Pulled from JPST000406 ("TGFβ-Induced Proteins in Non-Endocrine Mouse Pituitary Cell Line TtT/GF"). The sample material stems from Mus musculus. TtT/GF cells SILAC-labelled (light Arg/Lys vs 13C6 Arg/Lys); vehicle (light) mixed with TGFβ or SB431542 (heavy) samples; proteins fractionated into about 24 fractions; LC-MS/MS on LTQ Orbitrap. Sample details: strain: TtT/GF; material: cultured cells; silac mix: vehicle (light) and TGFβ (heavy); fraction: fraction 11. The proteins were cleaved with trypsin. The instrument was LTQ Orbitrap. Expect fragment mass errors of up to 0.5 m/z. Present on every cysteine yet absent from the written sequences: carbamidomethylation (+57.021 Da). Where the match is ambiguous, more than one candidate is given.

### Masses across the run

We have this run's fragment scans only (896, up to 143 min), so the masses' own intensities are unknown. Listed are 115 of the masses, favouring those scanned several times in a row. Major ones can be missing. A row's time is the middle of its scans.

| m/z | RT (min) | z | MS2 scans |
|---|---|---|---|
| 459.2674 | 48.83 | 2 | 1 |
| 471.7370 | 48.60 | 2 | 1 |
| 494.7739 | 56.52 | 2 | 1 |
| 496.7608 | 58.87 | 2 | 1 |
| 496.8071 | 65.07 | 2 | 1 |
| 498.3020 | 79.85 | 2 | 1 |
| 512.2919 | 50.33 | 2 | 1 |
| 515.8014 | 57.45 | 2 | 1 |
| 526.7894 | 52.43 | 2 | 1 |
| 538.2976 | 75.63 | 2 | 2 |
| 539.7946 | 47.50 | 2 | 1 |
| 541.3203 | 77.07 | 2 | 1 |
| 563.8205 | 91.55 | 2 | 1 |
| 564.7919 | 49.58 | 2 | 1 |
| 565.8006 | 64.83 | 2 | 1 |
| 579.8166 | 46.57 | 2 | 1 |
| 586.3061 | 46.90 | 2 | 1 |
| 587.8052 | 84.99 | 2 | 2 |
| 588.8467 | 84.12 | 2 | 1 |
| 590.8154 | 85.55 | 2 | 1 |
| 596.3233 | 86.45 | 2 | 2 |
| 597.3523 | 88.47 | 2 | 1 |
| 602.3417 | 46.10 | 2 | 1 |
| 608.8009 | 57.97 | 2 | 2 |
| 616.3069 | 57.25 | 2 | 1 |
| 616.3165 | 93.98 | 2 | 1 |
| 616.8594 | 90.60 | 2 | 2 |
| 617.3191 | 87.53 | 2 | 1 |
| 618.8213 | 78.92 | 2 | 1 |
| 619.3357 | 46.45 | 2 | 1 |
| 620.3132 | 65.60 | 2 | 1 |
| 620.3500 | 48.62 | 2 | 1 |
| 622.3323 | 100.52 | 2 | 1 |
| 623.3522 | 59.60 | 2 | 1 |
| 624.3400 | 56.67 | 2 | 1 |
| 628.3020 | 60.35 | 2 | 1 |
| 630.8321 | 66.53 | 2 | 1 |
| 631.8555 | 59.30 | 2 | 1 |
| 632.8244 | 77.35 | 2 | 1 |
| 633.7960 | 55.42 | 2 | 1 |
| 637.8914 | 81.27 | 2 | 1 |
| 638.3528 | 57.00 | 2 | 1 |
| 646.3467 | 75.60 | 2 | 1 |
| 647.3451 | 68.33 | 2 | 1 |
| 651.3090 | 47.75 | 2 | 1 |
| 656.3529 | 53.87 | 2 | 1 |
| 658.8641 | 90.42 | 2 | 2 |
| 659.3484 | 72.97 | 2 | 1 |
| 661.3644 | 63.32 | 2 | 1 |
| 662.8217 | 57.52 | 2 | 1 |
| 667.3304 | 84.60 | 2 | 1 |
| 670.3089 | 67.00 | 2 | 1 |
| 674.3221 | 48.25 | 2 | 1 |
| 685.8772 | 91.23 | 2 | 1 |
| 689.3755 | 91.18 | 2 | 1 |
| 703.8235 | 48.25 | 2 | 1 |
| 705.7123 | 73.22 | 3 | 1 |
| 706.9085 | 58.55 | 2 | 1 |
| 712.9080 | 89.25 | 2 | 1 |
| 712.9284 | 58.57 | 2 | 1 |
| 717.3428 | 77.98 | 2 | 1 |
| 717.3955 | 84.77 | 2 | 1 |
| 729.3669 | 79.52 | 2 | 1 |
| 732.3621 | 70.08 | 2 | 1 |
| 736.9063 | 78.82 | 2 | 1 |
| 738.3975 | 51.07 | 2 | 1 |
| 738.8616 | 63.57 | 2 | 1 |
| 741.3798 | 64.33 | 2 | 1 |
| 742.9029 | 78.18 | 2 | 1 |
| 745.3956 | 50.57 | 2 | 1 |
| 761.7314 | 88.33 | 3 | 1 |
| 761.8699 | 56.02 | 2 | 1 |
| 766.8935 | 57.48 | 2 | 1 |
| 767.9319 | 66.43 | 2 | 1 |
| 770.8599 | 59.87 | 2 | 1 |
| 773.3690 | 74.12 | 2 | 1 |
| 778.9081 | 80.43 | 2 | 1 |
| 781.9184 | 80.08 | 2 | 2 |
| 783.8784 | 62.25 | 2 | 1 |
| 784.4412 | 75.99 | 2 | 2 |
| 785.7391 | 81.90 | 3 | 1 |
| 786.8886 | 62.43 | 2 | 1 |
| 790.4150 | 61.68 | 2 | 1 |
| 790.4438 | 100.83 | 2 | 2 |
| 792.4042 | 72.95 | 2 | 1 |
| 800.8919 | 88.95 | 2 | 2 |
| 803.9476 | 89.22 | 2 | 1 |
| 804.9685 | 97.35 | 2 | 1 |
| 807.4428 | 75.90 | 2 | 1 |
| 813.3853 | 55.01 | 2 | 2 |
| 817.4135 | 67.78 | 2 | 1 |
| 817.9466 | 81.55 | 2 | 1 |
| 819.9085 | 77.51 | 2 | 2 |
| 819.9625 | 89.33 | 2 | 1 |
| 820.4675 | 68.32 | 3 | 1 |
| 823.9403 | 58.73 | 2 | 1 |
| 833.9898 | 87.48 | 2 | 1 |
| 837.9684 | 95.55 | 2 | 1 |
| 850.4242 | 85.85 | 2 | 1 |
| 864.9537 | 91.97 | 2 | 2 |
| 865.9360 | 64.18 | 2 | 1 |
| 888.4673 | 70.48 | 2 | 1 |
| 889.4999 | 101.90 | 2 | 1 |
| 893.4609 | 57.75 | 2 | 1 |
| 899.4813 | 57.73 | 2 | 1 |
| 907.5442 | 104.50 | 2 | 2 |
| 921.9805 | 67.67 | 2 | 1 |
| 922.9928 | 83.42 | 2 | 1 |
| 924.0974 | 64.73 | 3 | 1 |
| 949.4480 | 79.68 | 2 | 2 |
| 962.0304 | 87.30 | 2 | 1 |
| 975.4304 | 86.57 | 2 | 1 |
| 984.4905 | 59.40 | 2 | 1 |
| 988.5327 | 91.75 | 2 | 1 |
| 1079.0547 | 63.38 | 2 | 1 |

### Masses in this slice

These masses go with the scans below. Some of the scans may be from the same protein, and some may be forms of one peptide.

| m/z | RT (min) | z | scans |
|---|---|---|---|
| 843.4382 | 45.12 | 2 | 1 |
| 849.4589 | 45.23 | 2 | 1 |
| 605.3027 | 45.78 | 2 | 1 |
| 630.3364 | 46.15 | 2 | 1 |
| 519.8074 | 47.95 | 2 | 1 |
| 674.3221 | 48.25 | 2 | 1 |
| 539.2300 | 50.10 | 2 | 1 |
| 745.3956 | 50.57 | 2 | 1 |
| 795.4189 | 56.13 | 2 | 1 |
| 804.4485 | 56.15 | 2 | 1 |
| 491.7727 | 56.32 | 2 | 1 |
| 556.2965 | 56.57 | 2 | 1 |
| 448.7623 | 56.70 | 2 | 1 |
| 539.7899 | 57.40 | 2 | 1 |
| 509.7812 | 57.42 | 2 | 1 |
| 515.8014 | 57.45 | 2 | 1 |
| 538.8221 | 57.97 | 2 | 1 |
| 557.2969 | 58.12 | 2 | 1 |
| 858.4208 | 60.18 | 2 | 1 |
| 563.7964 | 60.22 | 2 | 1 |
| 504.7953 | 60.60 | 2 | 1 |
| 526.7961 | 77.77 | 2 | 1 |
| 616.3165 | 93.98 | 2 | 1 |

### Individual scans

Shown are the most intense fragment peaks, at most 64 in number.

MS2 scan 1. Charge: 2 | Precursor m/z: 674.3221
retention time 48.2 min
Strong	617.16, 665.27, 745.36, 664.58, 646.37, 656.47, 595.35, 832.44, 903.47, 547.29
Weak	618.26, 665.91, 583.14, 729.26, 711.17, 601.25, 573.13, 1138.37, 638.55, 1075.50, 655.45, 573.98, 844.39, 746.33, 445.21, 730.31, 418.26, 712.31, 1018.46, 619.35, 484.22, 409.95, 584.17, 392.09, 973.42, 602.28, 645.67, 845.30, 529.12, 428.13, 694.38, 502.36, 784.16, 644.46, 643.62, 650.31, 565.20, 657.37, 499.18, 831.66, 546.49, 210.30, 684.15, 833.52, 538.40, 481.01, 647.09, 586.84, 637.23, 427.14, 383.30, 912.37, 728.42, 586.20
Rank 1: ASNGDAWVEAHGK(+6) (very strong, 99%)
Peak identities: {"y4": 418.26, "y5": 547.29, "y6": 646.37, "y7": 832.44, "y8": 903.47, "y9": 1018.46, "y10": 1075.50, "y10++": 538.40, "y11++": 595.35, "b5": 445.21, "b11": 1138.37, "b5-H2O": 427.14, "b5-NH3": 428.13, "b6-NH3": 499.18, "b9-H2O": 912.37, "a10": 973.42, "prec-H2O++": 665.27, "y7 isotope": 833.52}

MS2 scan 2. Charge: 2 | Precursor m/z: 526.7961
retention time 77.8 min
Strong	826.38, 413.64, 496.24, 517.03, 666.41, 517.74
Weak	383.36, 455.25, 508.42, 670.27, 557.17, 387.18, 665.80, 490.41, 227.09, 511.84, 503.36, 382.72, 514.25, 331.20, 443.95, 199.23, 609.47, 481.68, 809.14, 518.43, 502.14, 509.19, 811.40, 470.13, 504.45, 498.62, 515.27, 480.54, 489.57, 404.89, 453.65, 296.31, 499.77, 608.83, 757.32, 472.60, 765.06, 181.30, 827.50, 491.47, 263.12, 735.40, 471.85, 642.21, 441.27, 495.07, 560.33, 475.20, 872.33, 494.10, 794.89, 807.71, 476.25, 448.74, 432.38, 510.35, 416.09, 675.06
Rank 1: LLCGLLSDR(+6) (very strong, 99%)
Peak identities: {"y1": 181.30, "y3": 383.36, "y4": 496.24, "y5": 609.47, "y6": 666.41, "y7": 826.38, "y7++": 413.64, "b2": 227.09, "b3": 387.18, "b5": 557.17, "b6": 670.27, "b7": 757.32, "a2": 199.23, "prec-H2O++": 517.74, "y7 isotope": 827.50}

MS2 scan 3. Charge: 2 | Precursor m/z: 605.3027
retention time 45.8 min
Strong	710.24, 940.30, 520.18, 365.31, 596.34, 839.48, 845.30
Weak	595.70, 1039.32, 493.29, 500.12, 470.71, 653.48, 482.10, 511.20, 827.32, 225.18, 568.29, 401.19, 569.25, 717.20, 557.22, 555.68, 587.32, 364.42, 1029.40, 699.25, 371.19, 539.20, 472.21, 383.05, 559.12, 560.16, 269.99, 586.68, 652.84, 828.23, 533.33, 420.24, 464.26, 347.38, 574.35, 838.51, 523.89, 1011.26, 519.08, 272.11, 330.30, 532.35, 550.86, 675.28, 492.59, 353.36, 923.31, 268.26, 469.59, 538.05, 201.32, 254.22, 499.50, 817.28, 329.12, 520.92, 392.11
Rank 1: VAVTEGCQPSR(+6) (very strong, 99%)
Peak identities: {"y3": 365.31, "y4": 493.29, "y5": 653.48, "y6": 710.24, "y7": 839.48, "y7++": 420.24, "y8": 940.30, "y8++": 470.71, "y9": 1039.32, "y9++": 520.18, "y10++": 555.68, "b3": 269.99, "b4": 371.19, "b5": 500.12, "b6": 557.22, "b7": 717.20, "b8": 845.30, "b10": 1029.40, "y9-H2O++": 511.20, "b5-H2O": 482.10, "b6-H2O": 539.20, "b7-H2O": 699.25, "b8-H2O": 827.32, "b10-H2O": 1011.26, "a5": 472.21, "prec-H2O++": 596.34}

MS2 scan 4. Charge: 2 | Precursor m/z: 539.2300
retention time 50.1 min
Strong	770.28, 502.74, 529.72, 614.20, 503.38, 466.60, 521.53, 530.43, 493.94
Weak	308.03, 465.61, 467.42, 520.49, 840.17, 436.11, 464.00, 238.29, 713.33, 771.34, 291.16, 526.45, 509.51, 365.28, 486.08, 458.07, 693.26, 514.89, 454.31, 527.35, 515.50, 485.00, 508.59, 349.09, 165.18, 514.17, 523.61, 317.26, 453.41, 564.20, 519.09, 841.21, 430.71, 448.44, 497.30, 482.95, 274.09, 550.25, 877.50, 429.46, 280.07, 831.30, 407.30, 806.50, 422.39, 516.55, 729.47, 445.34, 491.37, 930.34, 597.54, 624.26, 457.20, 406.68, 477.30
Rank 1: FCGVCTDGR(+6) (very strong, 99%)
Peak identities: {"y2": 238.29, "y4": 454.31, "y5": 614.20, "y6": 713.33, "y7": 770.28, "y8": 930.34, "y8++": 465.61, "b2": 308.03, "b4": 464.00, "b5": 624.26, "b7": 840.17, "a2": 280.07, "y4-H2O or a4": 436.11, "prec-H2O++": 530.43, "y7 isotope": 771.34, "b7 isotope": 841.21}

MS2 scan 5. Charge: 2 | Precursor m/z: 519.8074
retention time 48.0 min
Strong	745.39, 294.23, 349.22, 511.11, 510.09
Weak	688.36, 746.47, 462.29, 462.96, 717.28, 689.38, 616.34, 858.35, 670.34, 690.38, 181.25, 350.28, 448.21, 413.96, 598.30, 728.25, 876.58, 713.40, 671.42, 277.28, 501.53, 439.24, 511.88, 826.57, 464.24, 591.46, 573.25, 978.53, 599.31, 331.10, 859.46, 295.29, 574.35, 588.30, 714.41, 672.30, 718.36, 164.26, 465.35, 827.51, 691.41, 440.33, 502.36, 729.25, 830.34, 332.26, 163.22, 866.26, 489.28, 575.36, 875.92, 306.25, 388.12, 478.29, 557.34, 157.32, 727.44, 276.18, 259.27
Rank 1: R(+6)GEVPAELR(+6) (very strong, 99%)
Peak identities: {"y1": 181.25, "y2": 294.23, "y5": 591.46, "y6": 690.38, "y8": 876.58, "b3": 349.22, "b4": 448.21, "b6": 616.34, "b7": 745.39, "b8": 858.35, "y2-NH3": 277.28, "y5-H2O": 573.25, "b3-H2O": 331.10, "b6-H2O": 598.30, "a6": 588.30, "prec-H2O++": 511.11, "b3 isotope": 350.28, "y6 isotope": 691.41, "b7 isotope": 746.47}

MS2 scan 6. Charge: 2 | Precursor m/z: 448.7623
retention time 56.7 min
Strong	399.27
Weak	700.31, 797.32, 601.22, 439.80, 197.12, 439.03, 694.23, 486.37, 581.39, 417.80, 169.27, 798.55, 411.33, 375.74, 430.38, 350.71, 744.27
Rank 1: VPVDVAYK(+6) (very strong, 99%)
Peak identities: {"y4": 486.37, "y5": 601.22, "y6": 700.31, "y7": 797.32, "y7++": 399.27, "b2": 197.12, "prec-H2O++": 439.80}

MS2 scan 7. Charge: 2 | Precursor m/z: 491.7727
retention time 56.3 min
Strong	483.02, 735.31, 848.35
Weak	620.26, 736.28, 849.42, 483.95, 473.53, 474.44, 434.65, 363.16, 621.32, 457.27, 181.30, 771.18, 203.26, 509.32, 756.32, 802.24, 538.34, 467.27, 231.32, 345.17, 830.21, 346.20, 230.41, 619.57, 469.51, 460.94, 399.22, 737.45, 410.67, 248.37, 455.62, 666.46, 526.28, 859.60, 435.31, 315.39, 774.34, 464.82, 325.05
Rank 1: K(+6)IDYFER(+6) (very strong, 99%)
Peak identities: {"y3": 457.27, "y4": 620.26, "y5": 735.31, "y6": 848.35, "b3": 363.16, "b4": 526.28, "b6": 802.24, "b4-NH3": 509.32, "prec-H2O++": 483.02, "y4 isotope": 621.32, "y5 isotope": 736.28, "y6 isotope": 849.42}

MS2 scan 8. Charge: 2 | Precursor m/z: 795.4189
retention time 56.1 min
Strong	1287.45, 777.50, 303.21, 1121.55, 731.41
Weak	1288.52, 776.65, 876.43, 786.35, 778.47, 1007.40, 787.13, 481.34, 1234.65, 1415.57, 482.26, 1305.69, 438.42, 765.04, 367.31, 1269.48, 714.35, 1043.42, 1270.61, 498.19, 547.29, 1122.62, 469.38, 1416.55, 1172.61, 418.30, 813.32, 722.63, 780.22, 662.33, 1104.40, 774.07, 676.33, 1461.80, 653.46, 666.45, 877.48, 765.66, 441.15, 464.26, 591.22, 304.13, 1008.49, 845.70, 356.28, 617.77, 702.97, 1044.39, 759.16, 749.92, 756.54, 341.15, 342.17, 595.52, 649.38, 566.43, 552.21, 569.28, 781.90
Rank 1: KGVAINMVTEEDKR (very strong, 99%)
Peak identities: {"y2": 303.21, "y3": 418.30, "y4": 547.29, "y5": 676.33, "y6": 777.50, "y7": 876.43, "y8": 1007.40, "y9": 1121.55, "y10": 1234.65, "y10++": 617.77, "y11": 1305.69, "y11++": 653.46, "y12++": 702.97, "y13": 1461.80, "y13++": 731.41, "b4": 356.28, "b5": 469.38, "b7": 714.35, "b8": 813.32, "b10": 1043.42, "b11": 1172.61, "b12": 1287.45, "b13": 1415.57, "y9-NH3": 1104.40, "b6-NH3": 566.43, "b12-H2O": 1269.48, "prec-H2O++": 786.35, "y6 isotope": 778.47, "y7 isotope": 877.48, "y8 isotope": 1008.49, "b10 isotope": 1044.39, "y9 isotope": 1122.62, "b12 isotope": 1288.52, "b13 isotope": 1416.55}

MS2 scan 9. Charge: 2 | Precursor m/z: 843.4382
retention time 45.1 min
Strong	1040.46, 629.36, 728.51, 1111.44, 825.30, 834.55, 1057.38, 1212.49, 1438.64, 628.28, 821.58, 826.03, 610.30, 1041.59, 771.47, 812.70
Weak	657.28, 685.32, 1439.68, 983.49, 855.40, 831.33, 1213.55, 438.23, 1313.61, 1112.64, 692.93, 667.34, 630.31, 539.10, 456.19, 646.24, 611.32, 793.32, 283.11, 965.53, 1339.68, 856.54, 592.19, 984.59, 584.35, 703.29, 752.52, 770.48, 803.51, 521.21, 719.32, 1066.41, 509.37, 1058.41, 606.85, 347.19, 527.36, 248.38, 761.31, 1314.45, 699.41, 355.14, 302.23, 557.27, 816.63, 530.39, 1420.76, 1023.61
Rank 1: TEAATTAGKPEPNAVTK (very strong, 99%)
Peak identities: {"y3": 347.19, "y6": 629.36, "y8": 855.40, "y9": 983.49, "y10": 1040.46, "y11": 1111.44, "y12": 1212.49, "y12++": 606.85, "y13": 1313.61, "y13++": 657.28, "y14++": 692.93, "y15++": 728.51, "y16++": 793.32, "b3": 302.23, "b7": 646.24, "b8": 703.29, "b9": 831.33, "b11": 1057.38, "b14": 1339.68, "b15": 1438.64, "b16++": 770.48, "y9-H2O": 965.53, "y10-NH3": 1023.61, "y15-H2O++": 719.32, "b4-H2O": 355.14, "b5-H2O": 456.19, "b6-H2O": 557.27, "b7-H2O": 628.28, "b8-H2O": 685.32, "b15-H2O": 1420.76, "b16-H2O++": 761.31, "prec-H2O++": 834.55, "y6 isotope": 630.31, "y8 isotope": 856.54, "y9 isotope": 984.59, "y10 isotope": 1041.59, "b11 isotope": 1058.41, "y12 isotope": 1213.55, "y13 isotope": 1314.45, "b15 isotope": 1439.68}

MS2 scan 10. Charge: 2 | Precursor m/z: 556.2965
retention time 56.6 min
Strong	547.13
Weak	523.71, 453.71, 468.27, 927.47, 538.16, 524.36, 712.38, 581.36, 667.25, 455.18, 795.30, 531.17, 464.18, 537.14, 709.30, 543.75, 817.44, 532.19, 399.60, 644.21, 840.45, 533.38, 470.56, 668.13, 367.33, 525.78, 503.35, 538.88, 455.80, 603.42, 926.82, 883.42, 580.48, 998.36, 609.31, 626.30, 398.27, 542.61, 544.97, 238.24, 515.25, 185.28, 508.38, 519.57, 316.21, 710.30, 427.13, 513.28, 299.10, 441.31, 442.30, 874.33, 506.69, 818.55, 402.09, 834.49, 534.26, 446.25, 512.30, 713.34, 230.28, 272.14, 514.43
Rank 1: IASQMITEGR(+6) (very strong, 99%)
Peak identities: {"y2": 238.24, "y3": 367.33, "y4": 468.27, "y5": 581.36, "y6": 712.38, "y7": 840.45, "y8": 927.47, "y8++": 464.18, "b2": 185.28, "b3": 272.14, "b5": 531.17, "y8-H2O++": 455.18, "b5-H2O": 513.28, "b6-H2O": 626.30, "prec-H2O++": 547.13, "y6 isotope": 713.34}

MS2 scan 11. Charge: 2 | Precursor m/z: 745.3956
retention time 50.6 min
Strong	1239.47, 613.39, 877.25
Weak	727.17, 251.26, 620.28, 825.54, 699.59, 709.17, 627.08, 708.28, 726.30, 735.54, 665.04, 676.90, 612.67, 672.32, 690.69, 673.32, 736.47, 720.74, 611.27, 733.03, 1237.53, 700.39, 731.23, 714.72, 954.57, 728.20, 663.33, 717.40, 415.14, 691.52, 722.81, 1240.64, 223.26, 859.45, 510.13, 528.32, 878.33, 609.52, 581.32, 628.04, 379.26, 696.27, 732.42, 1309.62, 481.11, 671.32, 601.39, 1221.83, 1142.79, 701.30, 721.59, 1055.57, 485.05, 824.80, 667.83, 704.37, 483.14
Rank 1: HLPSTEPDPHVVR(+6) (very strong, 99%)
Peak identities: {"y5": 613.39, "y7": 825.54, "y8": 954.57, "y11": 1239.47, "y11++": 620.28, "y12++": 676.90, "b2": 251.26, "b8": 877.25, "y11-H2O++": 611.27, "b8 isotope": 878.33, "y11 isotope": 1240.64}

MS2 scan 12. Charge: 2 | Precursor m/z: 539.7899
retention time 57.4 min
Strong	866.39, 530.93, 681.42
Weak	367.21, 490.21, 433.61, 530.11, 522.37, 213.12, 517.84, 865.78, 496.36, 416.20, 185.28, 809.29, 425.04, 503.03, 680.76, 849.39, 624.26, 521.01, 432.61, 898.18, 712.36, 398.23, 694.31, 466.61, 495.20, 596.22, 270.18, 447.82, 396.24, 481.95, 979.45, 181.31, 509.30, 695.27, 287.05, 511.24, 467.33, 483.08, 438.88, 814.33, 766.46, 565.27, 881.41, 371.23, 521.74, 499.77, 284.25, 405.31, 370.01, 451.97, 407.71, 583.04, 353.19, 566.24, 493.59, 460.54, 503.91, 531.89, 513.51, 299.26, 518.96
Rank 1: VLGQGQEWR(+6) (very strong, 99%)
Peak identities: {"y2": 367.21, "y3": 496.36, "y4": 624.26, "y5": 681.42, "y6": 809.29, "y7": 866.39, "y7++": 433.61, "y8": 979.45, "y8++": 490.21, "b2": 213.12, "b3": 270.18, "b4": 398.23, "b7": 712.36, "y7-NH3": 849.39, "b7-H2O": 694.31, "a2": 185.28, "prec-H2O++": 530.93}

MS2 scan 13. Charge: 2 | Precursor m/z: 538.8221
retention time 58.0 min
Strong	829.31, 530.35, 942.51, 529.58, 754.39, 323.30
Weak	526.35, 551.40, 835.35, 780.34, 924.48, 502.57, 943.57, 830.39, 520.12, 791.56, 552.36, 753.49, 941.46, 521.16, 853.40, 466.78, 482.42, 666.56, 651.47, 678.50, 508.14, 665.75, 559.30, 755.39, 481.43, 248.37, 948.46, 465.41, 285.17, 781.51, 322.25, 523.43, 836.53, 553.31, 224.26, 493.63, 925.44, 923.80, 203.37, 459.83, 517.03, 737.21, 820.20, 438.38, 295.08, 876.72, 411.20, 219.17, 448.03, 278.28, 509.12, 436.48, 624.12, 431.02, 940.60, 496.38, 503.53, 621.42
Rank 1: K(+6)LYDIDVAK(+6) (very strong, 99%)
Peak identities: {"y2": 224.26, "y3": 323.30, "y4": 438.38, "y5": 551.40, "y7": 829.31, "y8": 942.51, "b2": 248.37, "b3": 411.20, "b4": 526.35, "b6": 754.39, "b7": 853.40, "b8": 924.48, "b5-H2O": 621.42, "b7-H2O": 835.35, "prec-H2O++": 529.58, "y5 isotope": 552.36, "b6 isotope": 755.39, "y7 isotope": 830.39, "y8 isotope": 943.57}

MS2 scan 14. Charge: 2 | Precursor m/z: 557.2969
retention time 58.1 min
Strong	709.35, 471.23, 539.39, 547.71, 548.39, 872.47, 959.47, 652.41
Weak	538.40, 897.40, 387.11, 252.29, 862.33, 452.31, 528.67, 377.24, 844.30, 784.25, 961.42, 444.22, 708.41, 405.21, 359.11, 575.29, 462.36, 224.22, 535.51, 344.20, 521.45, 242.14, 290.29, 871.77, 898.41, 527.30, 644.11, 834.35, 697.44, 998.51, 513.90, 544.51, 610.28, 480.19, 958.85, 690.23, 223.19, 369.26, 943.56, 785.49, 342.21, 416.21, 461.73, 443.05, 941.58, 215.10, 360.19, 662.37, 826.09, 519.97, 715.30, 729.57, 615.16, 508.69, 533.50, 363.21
Rank 1: GPSYGLSAEVK(+6) (very strong, 99%)
Peak identities: {"y2": 252.29, "y4": 452.31, "y5": 539.39, "y6": 652.41, "y7": 709.35, "y8": 872.47, "y9": 959.47, "y10++": 528.67, "b3": 242.14, "b4": 405.21, "b5": 462.36, "b6": 575.29, "b7": 662.37, "b9": 862.33, "b10": 961.42, "y3-H2O": 363.21, "y5-H2O": 521.45, "y9-H2O": 941.58, "b3-H2O": 224.22, "b4-H2O": 387.11, "b5-H2O": 444.22, "b8-H2O": 715.30, "b9-H2O": 844.30, "b10-H2O": 943.56, "a4": 377.24, "prec-H2O++": 548.39}

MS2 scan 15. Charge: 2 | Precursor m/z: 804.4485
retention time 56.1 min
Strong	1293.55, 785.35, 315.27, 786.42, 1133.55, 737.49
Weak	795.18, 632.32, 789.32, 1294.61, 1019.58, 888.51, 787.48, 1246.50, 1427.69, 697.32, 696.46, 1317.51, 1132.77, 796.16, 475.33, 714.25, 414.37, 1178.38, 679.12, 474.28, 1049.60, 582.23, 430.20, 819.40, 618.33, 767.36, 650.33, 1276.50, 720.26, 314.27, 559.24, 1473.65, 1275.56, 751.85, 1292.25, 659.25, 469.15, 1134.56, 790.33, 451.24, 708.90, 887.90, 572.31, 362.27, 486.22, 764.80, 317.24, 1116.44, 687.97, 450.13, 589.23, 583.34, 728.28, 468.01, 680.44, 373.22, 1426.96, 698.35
Rank 1: K(+6)GVAINMVTEEDK(+6)R(+6) (very strong, 99%)
Peak identities: {"y2": 315.27, "y3": 430.20, "y4": 559.24, "y6": 789.32, "y7": 888.51, "y8": 1019.58, "y9": 1133.55, "y10": 1246.50, "y11": 1317.51, "y11++": 659.25, "y12++": 708.90, "y13": 1473.65, "y13++": 737.49, "b4": 362.27, "b5": 475.33, "b6": 589.23, "b7": 720.26, "b8": 819.40, "b10": 1049.60, "b11": 1178.38, "b12": 1293.55, "b13": 1427.69, "b13++": 714.25, "y9-NH3": 1116.44, "b6-NH3": 572.31, "b12-H2O": 1275.56, "b12-NH3": 1276.50, "prec-H2O++": 795.18, "y6 isotope": 790.33, "y9 isotope": 1134.56, "b12 isotope": 1294.61}

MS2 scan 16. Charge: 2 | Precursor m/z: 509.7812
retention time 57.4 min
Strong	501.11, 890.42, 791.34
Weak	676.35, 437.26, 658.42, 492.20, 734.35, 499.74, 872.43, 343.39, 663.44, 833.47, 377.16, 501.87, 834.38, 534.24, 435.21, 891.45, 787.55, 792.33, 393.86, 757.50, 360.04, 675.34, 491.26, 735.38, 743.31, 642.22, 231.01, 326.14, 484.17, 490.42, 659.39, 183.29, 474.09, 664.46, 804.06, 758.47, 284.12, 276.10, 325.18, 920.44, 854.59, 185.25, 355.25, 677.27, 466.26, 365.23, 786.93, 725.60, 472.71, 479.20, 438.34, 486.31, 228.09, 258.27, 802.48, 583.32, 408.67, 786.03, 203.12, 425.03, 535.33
Rank 1: KVDWLTEK (very strong, 99%)
Peak identities: {"y3": 377.16, "y5": 676.35, "y6": 791.34, "y7": 890.42, "b5": 642.22, "b6": 743.31, "y5-H2O": 658.42, "b3-NH3": 326.14, "prec-H2O++": 501.11, "y5 isotope": 677.27, "y6 isotope": 792.33, "y7 isotope": 891.45}

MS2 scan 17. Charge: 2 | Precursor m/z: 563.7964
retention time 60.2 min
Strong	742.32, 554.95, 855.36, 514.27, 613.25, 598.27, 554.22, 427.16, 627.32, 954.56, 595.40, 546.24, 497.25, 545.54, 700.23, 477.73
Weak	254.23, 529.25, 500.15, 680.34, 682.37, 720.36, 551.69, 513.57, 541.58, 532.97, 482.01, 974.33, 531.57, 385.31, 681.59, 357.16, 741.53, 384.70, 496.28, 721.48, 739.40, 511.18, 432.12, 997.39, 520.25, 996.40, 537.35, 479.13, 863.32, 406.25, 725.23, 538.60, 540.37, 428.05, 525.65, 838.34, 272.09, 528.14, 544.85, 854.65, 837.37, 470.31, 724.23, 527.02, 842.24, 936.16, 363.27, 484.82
Rank 1: ATVLDLSCNK(+6) (very strong, 99%)
Peak identities: {"y3": 427.16, "y4": 514.27, "y5": 627.32, "y6": 742.32, "y7": 855.36, "y8": 954.56, "y8++": 477.73, "b3": 272.09, "b4": 385.31, "b5": 500.15, "b6": 613.25, "b7": 700.23, "b9": 974.33, "y4-H2O": 496.28, "y4-NH3": 497.25, "y6-H2O": 724.23, "y6-NH3": 725.23, "y7-H2O": 837.37, "y7-NH3": 838.34, "b3-H2O": 254.23, "b6-H2O": 595.40, "b7-H2O": 682.37, "b8-H2O": 842.24, "a4": 357.16, "prec-H2O++": 554.95, "y3 isotope": 428.05}

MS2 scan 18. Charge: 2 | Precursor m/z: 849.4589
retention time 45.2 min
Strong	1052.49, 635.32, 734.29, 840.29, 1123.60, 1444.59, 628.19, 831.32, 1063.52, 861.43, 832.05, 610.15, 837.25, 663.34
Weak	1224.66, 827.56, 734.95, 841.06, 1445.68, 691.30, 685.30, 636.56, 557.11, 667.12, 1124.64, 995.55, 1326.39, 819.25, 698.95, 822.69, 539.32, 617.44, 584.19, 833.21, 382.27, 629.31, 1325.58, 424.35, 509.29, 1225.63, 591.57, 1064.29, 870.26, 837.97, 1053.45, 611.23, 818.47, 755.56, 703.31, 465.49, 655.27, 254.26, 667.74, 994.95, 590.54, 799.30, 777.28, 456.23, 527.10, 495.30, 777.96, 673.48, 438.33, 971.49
Against scan 9, the neutral mass is about 12.04 Da heavier. Shared peaks include that scan's b8. Moved by the same mass: scan 9's y9 to 995.55, y10 to 1052.49, y11 to 1123.60, y12 to 1224.66, y13 to 1325.58.
Rank 1: TEAATTAGK(+6)PEPNAVTK(+6) (very strong, 99%)
Peak identities: {"y2": 254.26, "y4": 424.35, "y6": 635.32, "y8": 861.43, "y9": 995.55, "y10": 1052.49, "y10++": 527.10, "y11": 1123.60, "y12": 1224.66, "y13": 1325.58, "y13++": 663.34, "y14++": 698.95, "y15++": 734.29, "y16++": 799.30, "b8": 703.31, "b9": 837.25, "b11": 1063.52, "b14++": 673.48, "b15": 1444.59, "b5-H2O": 456.23, "b6-H2O": 557.11, "b7-H2O": 628.19, "b8-H2O": 685.30, "prec-H2O++": 840.29, "b7-H2O isotope": 629.31, "y10 isotope": 1053.45, "y11 isotope": 1124.64, "y12 isotope": 1225.63, "b15 isotope": 1445.68}

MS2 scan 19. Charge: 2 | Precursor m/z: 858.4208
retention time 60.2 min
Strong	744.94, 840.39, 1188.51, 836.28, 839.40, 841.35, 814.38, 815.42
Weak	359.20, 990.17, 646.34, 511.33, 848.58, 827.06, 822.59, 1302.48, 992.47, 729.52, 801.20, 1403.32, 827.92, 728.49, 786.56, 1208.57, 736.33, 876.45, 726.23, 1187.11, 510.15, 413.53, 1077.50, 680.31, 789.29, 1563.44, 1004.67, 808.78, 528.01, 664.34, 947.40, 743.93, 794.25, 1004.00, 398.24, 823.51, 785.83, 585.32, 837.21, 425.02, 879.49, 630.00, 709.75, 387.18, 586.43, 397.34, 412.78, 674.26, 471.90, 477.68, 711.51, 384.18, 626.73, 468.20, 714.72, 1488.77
Rank 1: AQITNPSGASTECFVK(+6) (very strong, 99%)
Peak identities: {"y6": 789.29, "y7": 876.45, "y8": 947.40, "y11": 1188.51, "y12": 1302.48, "b5": 528.01, "b9": 840.39, "b15": 1563.44, "b5-H2O": 510.15, "b5-NH3": 511.33, "b9 isotope": 841.35}

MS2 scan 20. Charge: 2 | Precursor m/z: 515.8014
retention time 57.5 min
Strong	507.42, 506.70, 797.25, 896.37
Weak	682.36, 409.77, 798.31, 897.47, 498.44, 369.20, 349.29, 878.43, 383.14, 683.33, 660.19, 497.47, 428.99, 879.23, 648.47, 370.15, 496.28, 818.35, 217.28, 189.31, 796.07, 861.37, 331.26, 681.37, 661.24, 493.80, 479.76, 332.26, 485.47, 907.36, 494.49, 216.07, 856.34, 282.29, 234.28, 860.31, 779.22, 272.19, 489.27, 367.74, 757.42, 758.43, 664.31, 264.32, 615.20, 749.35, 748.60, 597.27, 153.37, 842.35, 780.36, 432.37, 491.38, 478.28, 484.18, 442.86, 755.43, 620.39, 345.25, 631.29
Rank 1: K(+6)VDWLTEK(+6) (very strong, 99%)
Peak identities: {"y3": 383.14, "y4": 496.28, "y5": 682.36, "y6": 797.25, "y7": 896.37, "b3": 349.29, "b5": 648.47, "b7": 878.43, "b2-NH3": 217.28, "b3-H2O": 331.26, "b7-NH3": 861.37, "prec-H2O++": 506.70, "y5 isotope": 683.33, "y6 isotope": 798.31, "y7 isotope": 897.47}

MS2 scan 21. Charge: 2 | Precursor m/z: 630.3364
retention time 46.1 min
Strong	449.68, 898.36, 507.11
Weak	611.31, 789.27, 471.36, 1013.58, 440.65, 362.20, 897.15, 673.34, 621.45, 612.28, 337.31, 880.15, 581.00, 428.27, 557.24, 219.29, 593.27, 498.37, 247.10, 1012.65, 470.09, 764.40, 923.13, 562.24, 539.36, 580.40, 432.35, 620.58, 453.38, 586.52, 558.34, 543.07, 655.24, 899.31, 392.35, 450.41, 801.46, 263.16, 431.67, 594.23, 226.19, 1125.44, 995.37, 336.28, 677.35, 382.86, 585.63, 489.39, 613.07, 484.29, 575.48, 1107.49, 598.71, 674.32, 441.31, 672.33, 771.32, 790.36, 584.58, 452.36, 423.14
Rank 1: VFDPQSDK(+6)PSK(+6) (very strong, 99%)
Peak identities: {"y4": 471.36, "y5": 586.52, "y6": 673.34, "y7": 801.46, "y8": 898.36, "y8++": 449.68, "y9": 1013.58, "y9++": 507.11, "y10++": 581.00, "b2": 247.10, "b3": 362.20, "b7": 789.27, "y6-H2O": 655.24, "y8-H2O++": 440.65, "a2": 219.29, "y3 or y6++": 337.31, "prec-H2O++": 621.45, "b7 isotope": 790.36, "y8 isotope": 899.31}

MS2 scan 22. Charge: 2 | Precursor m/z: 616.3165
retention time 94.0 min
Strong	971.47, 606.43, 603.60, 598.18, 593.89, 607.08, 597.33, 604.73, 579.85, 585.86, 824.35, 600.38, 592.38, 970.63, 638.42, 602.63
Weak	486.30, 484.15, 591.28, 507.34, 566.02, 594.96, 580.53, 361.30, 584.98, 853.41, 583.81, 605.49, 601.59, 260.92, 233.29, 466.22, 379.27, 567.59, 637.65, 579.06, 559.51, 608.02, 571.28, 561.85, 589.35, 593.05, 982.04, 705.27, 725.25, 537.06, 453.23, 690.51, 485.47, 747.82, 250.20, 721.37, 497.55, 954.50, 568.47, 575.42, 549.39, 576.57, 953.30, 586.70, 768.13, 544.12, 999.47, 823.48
Rank 1: LFFWMQEPK(+6) (very strong, 99%)
Peak identities: {"y2": 250.20, "y3": 379.27, "y4": 507.34, "y5": 638.42, "y6": 824.35, "y7": 971.47, "y7++": 486.30, "b5": 725.25, "b6": 853.41, "y3-H2O": 361.30, "y7-H2O": 953.30, "a2 or y2-NH3": 233.29, "y7-NH3 or a7": 954.50, "prec-H2O++": 607.08}

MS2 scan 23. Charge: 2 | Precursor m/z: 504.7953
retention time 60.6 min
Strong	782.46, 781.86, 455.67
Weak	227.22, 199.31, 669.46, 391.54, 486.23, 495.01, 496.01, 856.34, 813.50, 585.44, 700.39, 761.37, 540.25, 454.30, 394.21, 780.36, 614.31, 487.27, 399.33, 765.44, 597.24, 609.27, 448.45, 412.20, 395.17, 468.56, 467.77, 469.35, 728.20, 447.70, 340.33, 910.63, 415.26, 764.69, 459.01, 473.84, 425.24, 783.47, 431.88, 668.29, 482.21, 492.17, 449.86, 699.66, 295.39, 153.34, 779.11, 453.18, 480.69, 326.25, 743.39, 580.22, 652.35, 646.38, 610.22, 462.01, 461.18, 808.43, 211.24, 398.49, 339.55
Rank 1: LILEQMQK(+6) (very strong, 99%)
Peak identities: {"y3": 412.20, "y4": 540.25, "y5": 669.46, "y6": 782.46, "y6++": 391.54, "y7++": 448.45, "b2": 227.22, "b3": 340.33, "b5": 597.24, "b7": 856.34, "y3-H2O": 394.21, "y6-NH3": 765.44, "a2": 199.31, "a6": 700.39, "y6 isotope": 783.47}

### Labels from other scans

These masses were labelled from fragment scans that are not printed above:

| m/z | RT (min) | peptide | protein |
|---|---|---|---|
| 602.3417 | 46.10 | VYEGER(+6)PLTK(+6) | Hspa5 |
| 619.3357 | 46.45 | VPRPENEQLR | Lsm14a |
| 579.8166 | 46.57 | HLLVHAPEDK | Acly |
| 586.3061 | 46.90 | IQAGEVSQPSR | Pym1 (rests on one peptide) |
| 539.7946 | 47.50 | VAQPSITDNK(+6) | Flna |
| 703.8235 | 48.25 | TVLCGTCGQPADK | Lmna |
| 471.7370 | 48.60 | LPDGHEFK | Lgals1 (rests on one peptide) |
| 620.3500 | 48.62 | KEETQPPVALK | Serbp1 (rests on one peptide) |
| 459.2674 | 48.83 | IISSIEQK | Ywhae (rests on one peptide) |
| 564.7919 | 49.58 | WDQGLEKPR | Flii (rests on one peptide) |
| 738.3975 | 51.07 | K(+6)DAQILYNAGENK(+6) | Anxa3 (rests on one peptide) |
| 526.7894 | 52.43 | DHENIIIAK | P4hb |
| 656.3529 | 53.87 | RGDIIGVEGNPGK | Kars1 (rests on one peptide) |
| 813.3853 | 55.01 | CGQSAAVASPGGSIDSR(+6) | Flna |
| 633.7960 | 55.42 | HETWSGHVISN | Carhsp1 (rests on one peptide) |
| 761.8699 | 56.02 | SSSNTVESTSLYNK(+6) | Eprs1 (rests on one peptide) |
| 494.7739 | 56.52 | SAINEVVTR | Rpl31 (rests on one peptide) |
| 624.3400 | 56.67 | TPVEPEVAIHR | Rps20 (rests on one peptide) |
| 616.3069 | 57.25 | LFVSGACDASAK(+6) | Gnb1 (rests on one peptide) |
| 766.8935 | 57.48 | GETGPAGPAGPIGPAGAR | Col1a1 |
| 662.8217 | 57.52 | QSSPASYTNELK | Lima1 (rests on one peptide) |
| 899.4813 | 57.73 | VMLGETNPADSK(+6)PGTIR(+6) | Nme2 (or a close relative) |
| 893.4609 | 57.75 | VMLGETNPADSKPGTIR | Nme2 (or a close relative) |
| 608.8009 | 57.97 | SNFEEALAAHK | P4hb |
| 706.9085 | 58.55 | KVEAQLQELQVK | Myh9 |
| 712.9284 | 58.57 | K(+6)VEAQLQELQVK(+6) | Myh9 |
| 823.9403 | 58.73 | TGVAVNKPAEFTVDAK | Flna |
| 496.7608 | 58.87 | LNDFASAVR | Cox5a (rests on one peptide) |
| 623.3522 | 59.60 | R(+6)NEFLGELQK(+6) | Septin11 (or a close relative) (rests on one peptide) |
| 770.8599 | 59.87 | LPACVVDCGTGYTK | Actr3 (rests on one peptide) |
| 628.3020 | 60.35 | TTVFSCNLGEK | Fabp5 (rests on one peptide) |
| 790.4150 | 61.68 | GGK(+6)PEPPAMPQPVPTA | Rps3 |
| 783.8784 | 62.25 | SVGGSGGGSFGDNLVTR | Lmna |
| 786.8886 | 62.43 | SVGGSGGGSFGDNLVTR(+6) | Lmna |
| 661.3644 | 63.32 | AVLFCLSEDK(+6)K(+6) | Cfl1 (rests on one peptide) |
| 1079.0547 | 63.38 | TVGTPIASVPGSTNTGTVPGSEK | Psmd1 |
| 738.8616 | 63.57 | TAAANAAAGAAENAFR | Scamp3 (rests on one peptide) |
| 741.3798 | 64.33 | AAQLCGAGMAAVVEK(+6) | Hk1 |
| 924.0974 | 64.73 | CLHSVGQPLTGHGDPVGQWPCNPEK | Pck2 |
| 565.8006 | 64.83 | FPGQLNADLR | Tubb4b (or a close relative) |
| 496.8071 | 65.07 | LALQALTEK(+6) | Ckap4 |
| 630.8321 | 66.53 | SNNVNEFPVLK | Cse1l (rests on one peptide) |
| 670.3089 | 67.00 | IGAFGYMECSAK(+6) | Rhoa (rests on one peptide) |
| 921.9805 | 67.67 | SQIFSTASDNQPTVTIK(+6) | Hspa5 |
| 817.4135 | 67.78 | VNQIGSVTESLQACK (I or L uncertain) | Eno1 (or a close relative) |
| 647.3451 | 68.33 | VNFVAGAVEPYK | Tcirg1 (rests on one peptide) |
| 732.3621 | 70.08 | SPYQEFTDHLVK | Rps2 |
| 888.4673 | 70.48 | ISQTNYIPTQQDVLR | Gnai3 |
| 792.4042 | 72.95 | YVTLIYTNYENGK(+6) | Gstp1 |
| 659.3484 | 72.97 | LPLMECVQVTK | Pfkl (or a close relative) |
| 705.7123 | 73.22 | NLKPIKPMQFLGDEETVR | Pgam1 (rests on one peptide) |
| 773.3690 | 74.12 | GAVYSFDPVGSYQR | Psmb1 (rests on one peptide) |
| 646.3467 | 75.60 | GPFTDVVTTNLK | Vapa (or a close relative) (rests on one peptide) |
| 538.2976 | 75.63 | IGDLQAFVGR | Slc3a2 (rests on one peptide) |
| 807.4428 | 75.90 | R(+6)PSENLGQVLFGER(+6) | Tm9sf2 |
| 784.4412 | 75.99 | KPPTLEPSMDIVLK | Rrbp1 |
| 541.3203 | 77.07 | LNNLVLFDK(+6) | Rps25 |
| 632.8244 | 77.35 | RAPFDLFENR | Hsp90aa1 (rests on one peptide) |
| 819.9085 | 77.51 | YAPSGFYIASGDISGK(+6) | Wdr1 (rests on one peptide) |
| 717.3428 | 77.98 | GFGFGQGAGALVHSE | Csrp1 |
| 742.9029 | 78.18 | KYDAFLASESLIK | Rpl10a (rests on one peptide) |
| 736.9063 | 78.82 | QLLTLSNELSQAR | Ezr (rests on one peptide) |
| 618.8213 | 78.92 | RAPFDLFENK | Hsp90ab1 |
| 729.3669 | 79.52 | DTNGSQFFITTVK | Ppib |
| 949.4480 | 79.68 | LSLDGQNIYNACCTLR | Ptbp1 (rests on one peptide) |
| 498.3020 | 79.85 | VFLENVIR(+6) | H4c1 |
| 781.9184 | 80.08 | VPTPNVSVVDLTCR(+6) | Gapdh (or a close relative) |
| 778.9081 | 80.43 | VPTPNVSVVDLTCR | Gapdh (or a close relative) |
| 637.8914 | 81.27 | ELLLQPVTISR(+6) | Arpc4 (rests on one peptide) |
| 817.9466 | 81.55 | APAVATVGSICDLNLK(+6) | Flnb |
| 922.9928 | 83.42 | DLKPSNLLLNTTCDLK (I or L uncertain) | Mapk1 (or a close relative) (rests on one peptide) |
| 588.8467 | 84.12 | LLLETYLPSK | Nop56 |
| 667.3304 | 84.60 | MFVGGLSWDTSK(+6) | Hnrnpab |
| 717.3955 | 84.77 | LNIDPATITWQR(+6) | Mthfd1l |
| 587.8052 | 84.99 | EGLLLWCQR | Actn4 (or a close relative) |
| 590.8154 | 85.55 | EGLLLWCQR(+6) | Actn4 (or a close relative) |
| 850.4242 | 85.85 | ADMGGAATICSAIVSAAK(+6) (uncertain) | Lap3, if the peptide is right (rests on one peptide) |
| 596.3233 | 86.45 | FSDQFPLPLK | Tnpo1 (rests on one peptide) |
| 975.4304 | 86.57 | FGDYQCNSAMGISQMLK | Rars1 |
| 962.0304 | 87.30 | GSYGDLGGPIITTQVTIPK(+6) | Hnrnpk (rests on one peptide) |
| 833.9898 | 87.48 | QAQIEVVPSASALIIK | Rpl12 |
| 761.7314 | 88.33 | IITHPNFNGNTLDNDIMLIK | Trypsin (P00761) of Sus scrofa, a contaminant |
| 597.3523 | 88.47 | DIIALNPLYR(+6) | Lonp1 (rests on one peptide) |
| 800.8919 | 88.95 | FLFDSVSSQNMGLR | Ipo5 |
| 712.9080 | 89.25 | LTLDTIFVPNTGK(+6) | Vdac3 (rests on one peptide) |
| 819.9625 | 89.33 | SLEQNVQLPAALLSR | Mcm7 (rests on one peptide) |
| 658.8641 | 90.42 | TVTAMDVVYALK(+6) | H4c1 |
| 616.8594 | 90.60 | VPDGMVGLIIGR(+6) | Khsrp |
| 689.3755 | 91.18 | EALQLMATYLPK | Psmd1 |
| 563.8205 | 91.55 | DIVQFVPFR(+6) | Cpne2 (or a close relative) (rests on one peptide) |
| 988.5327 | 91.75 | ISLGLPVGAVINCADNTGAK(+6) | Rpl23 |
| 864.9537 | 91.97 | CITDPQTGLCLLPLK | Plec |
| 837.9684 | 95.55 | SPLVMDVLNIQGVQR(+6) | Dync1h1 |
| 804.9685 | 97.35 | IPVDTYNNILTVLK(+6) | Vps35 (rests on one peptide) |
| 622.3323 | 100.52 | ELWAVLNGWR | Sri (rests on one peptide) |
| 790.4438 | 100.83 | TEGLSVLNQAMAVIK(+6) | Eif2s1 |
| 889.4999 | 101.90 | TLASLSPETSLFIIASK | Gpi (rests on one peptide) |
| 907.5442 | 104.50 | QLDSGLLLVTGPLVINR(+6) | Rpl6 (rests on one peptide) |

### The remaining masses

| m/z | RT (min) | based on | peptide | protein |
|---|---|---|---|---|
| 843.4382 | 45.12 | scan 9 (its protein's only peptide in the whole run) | TEAATTAGKPEPNAVTK | Map4 (rests on one peptide) |
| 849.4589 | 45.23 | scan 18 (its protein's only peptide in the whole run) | TEAATTAGK(+6)PEPNAVTK(+6) | Map4 (rests on one peptide) |
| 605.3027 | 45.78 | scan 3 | VAVTEGCQPSR(+6) | Flnb |
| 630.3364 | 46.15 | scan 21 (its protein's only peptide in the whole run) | VFDPQSDK(+6)PSK(+6) | Arpc3 (rests on one peptide) |
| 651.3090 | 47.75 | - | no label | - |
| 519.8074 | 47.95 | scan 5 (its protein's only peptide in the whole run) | R(+6)GEVPAELR(+6) | Nsfl1c (rests on one peptide) |
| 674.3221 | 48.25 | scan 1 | ASNGDAWVEAHGK(+6) | Hspa9 |
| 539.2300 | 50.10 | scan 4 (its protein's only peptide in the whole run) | FCGVCTDGR(+6) | Ccn2 (rests on one peptide) |
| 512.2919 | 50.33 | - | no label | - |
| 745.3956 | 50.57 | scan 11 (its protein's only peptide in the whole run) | HLPSTEPDPHVVR(+6) | Hnrnpul1 (rests on one peptide) |
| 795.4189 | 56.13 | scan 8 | KGVAINMVTEEDKR | Eif4a1 |
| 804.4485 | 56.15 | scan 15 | K(+6)GVAINMVTEEDK(+6)R(+6) | Eif4a1 |
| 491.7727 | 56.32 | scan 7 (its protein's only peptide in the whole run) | K(+6)IDYFER(+6) | Eif3a (rests on one peptide) |
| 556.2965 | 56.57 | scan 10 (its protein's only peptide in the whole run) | IASQMITEGR(+6) | Cops4 (rests on one peptide) |
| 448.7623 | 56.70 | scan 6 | VPVDVAYK(+6) | Plec |
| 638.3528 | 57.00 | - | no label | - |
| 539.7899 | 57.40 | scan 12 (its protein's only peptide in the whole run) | VLGQGQEWR(+6) | Plod2 (rests on one peptide) |
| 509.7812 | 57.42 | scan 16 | KVDWLTEK | Eif4a1 (or a close relative) |
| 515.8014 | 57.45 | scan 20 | K(+6)VDWLTEK(+6) | Eif4a1 (or a close relative) |
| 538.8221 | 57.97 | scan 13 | K(+6)LYDIDVAK(+6) | Rpl23a |
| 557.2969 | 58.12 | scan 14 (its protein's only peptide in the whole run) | GPSYGLSAEVK(+6) | Cnn2 (or a close relative) (rests on one peptide) |
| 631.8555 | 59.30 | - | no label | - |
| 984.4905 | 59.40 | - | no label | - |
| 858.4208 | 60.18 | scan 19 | AQITNPSGASTECFVK(+6) | Flnb |
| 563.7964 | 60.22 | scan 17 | ATVLDLSCNK(+6) | Lrrc59 |
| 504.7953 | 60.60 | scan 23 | LILEQMQK(+6) | Stip1 |
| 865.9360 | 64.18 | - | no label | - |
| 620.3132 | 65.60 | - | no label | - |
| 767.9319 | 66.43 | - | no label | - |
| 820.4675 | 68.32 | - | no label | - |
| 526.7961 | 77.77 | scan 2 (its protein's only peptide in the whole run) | LLCGLLSDR(+6) | Mif (rests on one peptide) |
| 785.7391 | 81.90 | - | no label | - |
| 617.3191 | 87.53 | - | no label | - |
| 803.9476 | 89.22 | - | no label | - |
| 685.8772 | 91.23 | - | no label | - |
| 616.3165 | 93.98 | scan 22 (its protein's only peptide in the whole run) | LFFWMQEPK(+6) | Adrm1 (rests on one peptide) |

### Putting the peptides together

- Scans 3 and 19: 2 peptides of Filamin-B (Flnb, Q80X90). These scans cover residues 1268-1283 and 1320-1330 of its 2602 residues.
- Scans 8, 15, 16 and 20: 2 peptides of Eukaryotic initiation factor 4A-I (Eif4a1, P60843). These scans cover residues 284-291 and 369-382 of its 406 residues. 1 of the peptides could also come from a close relative.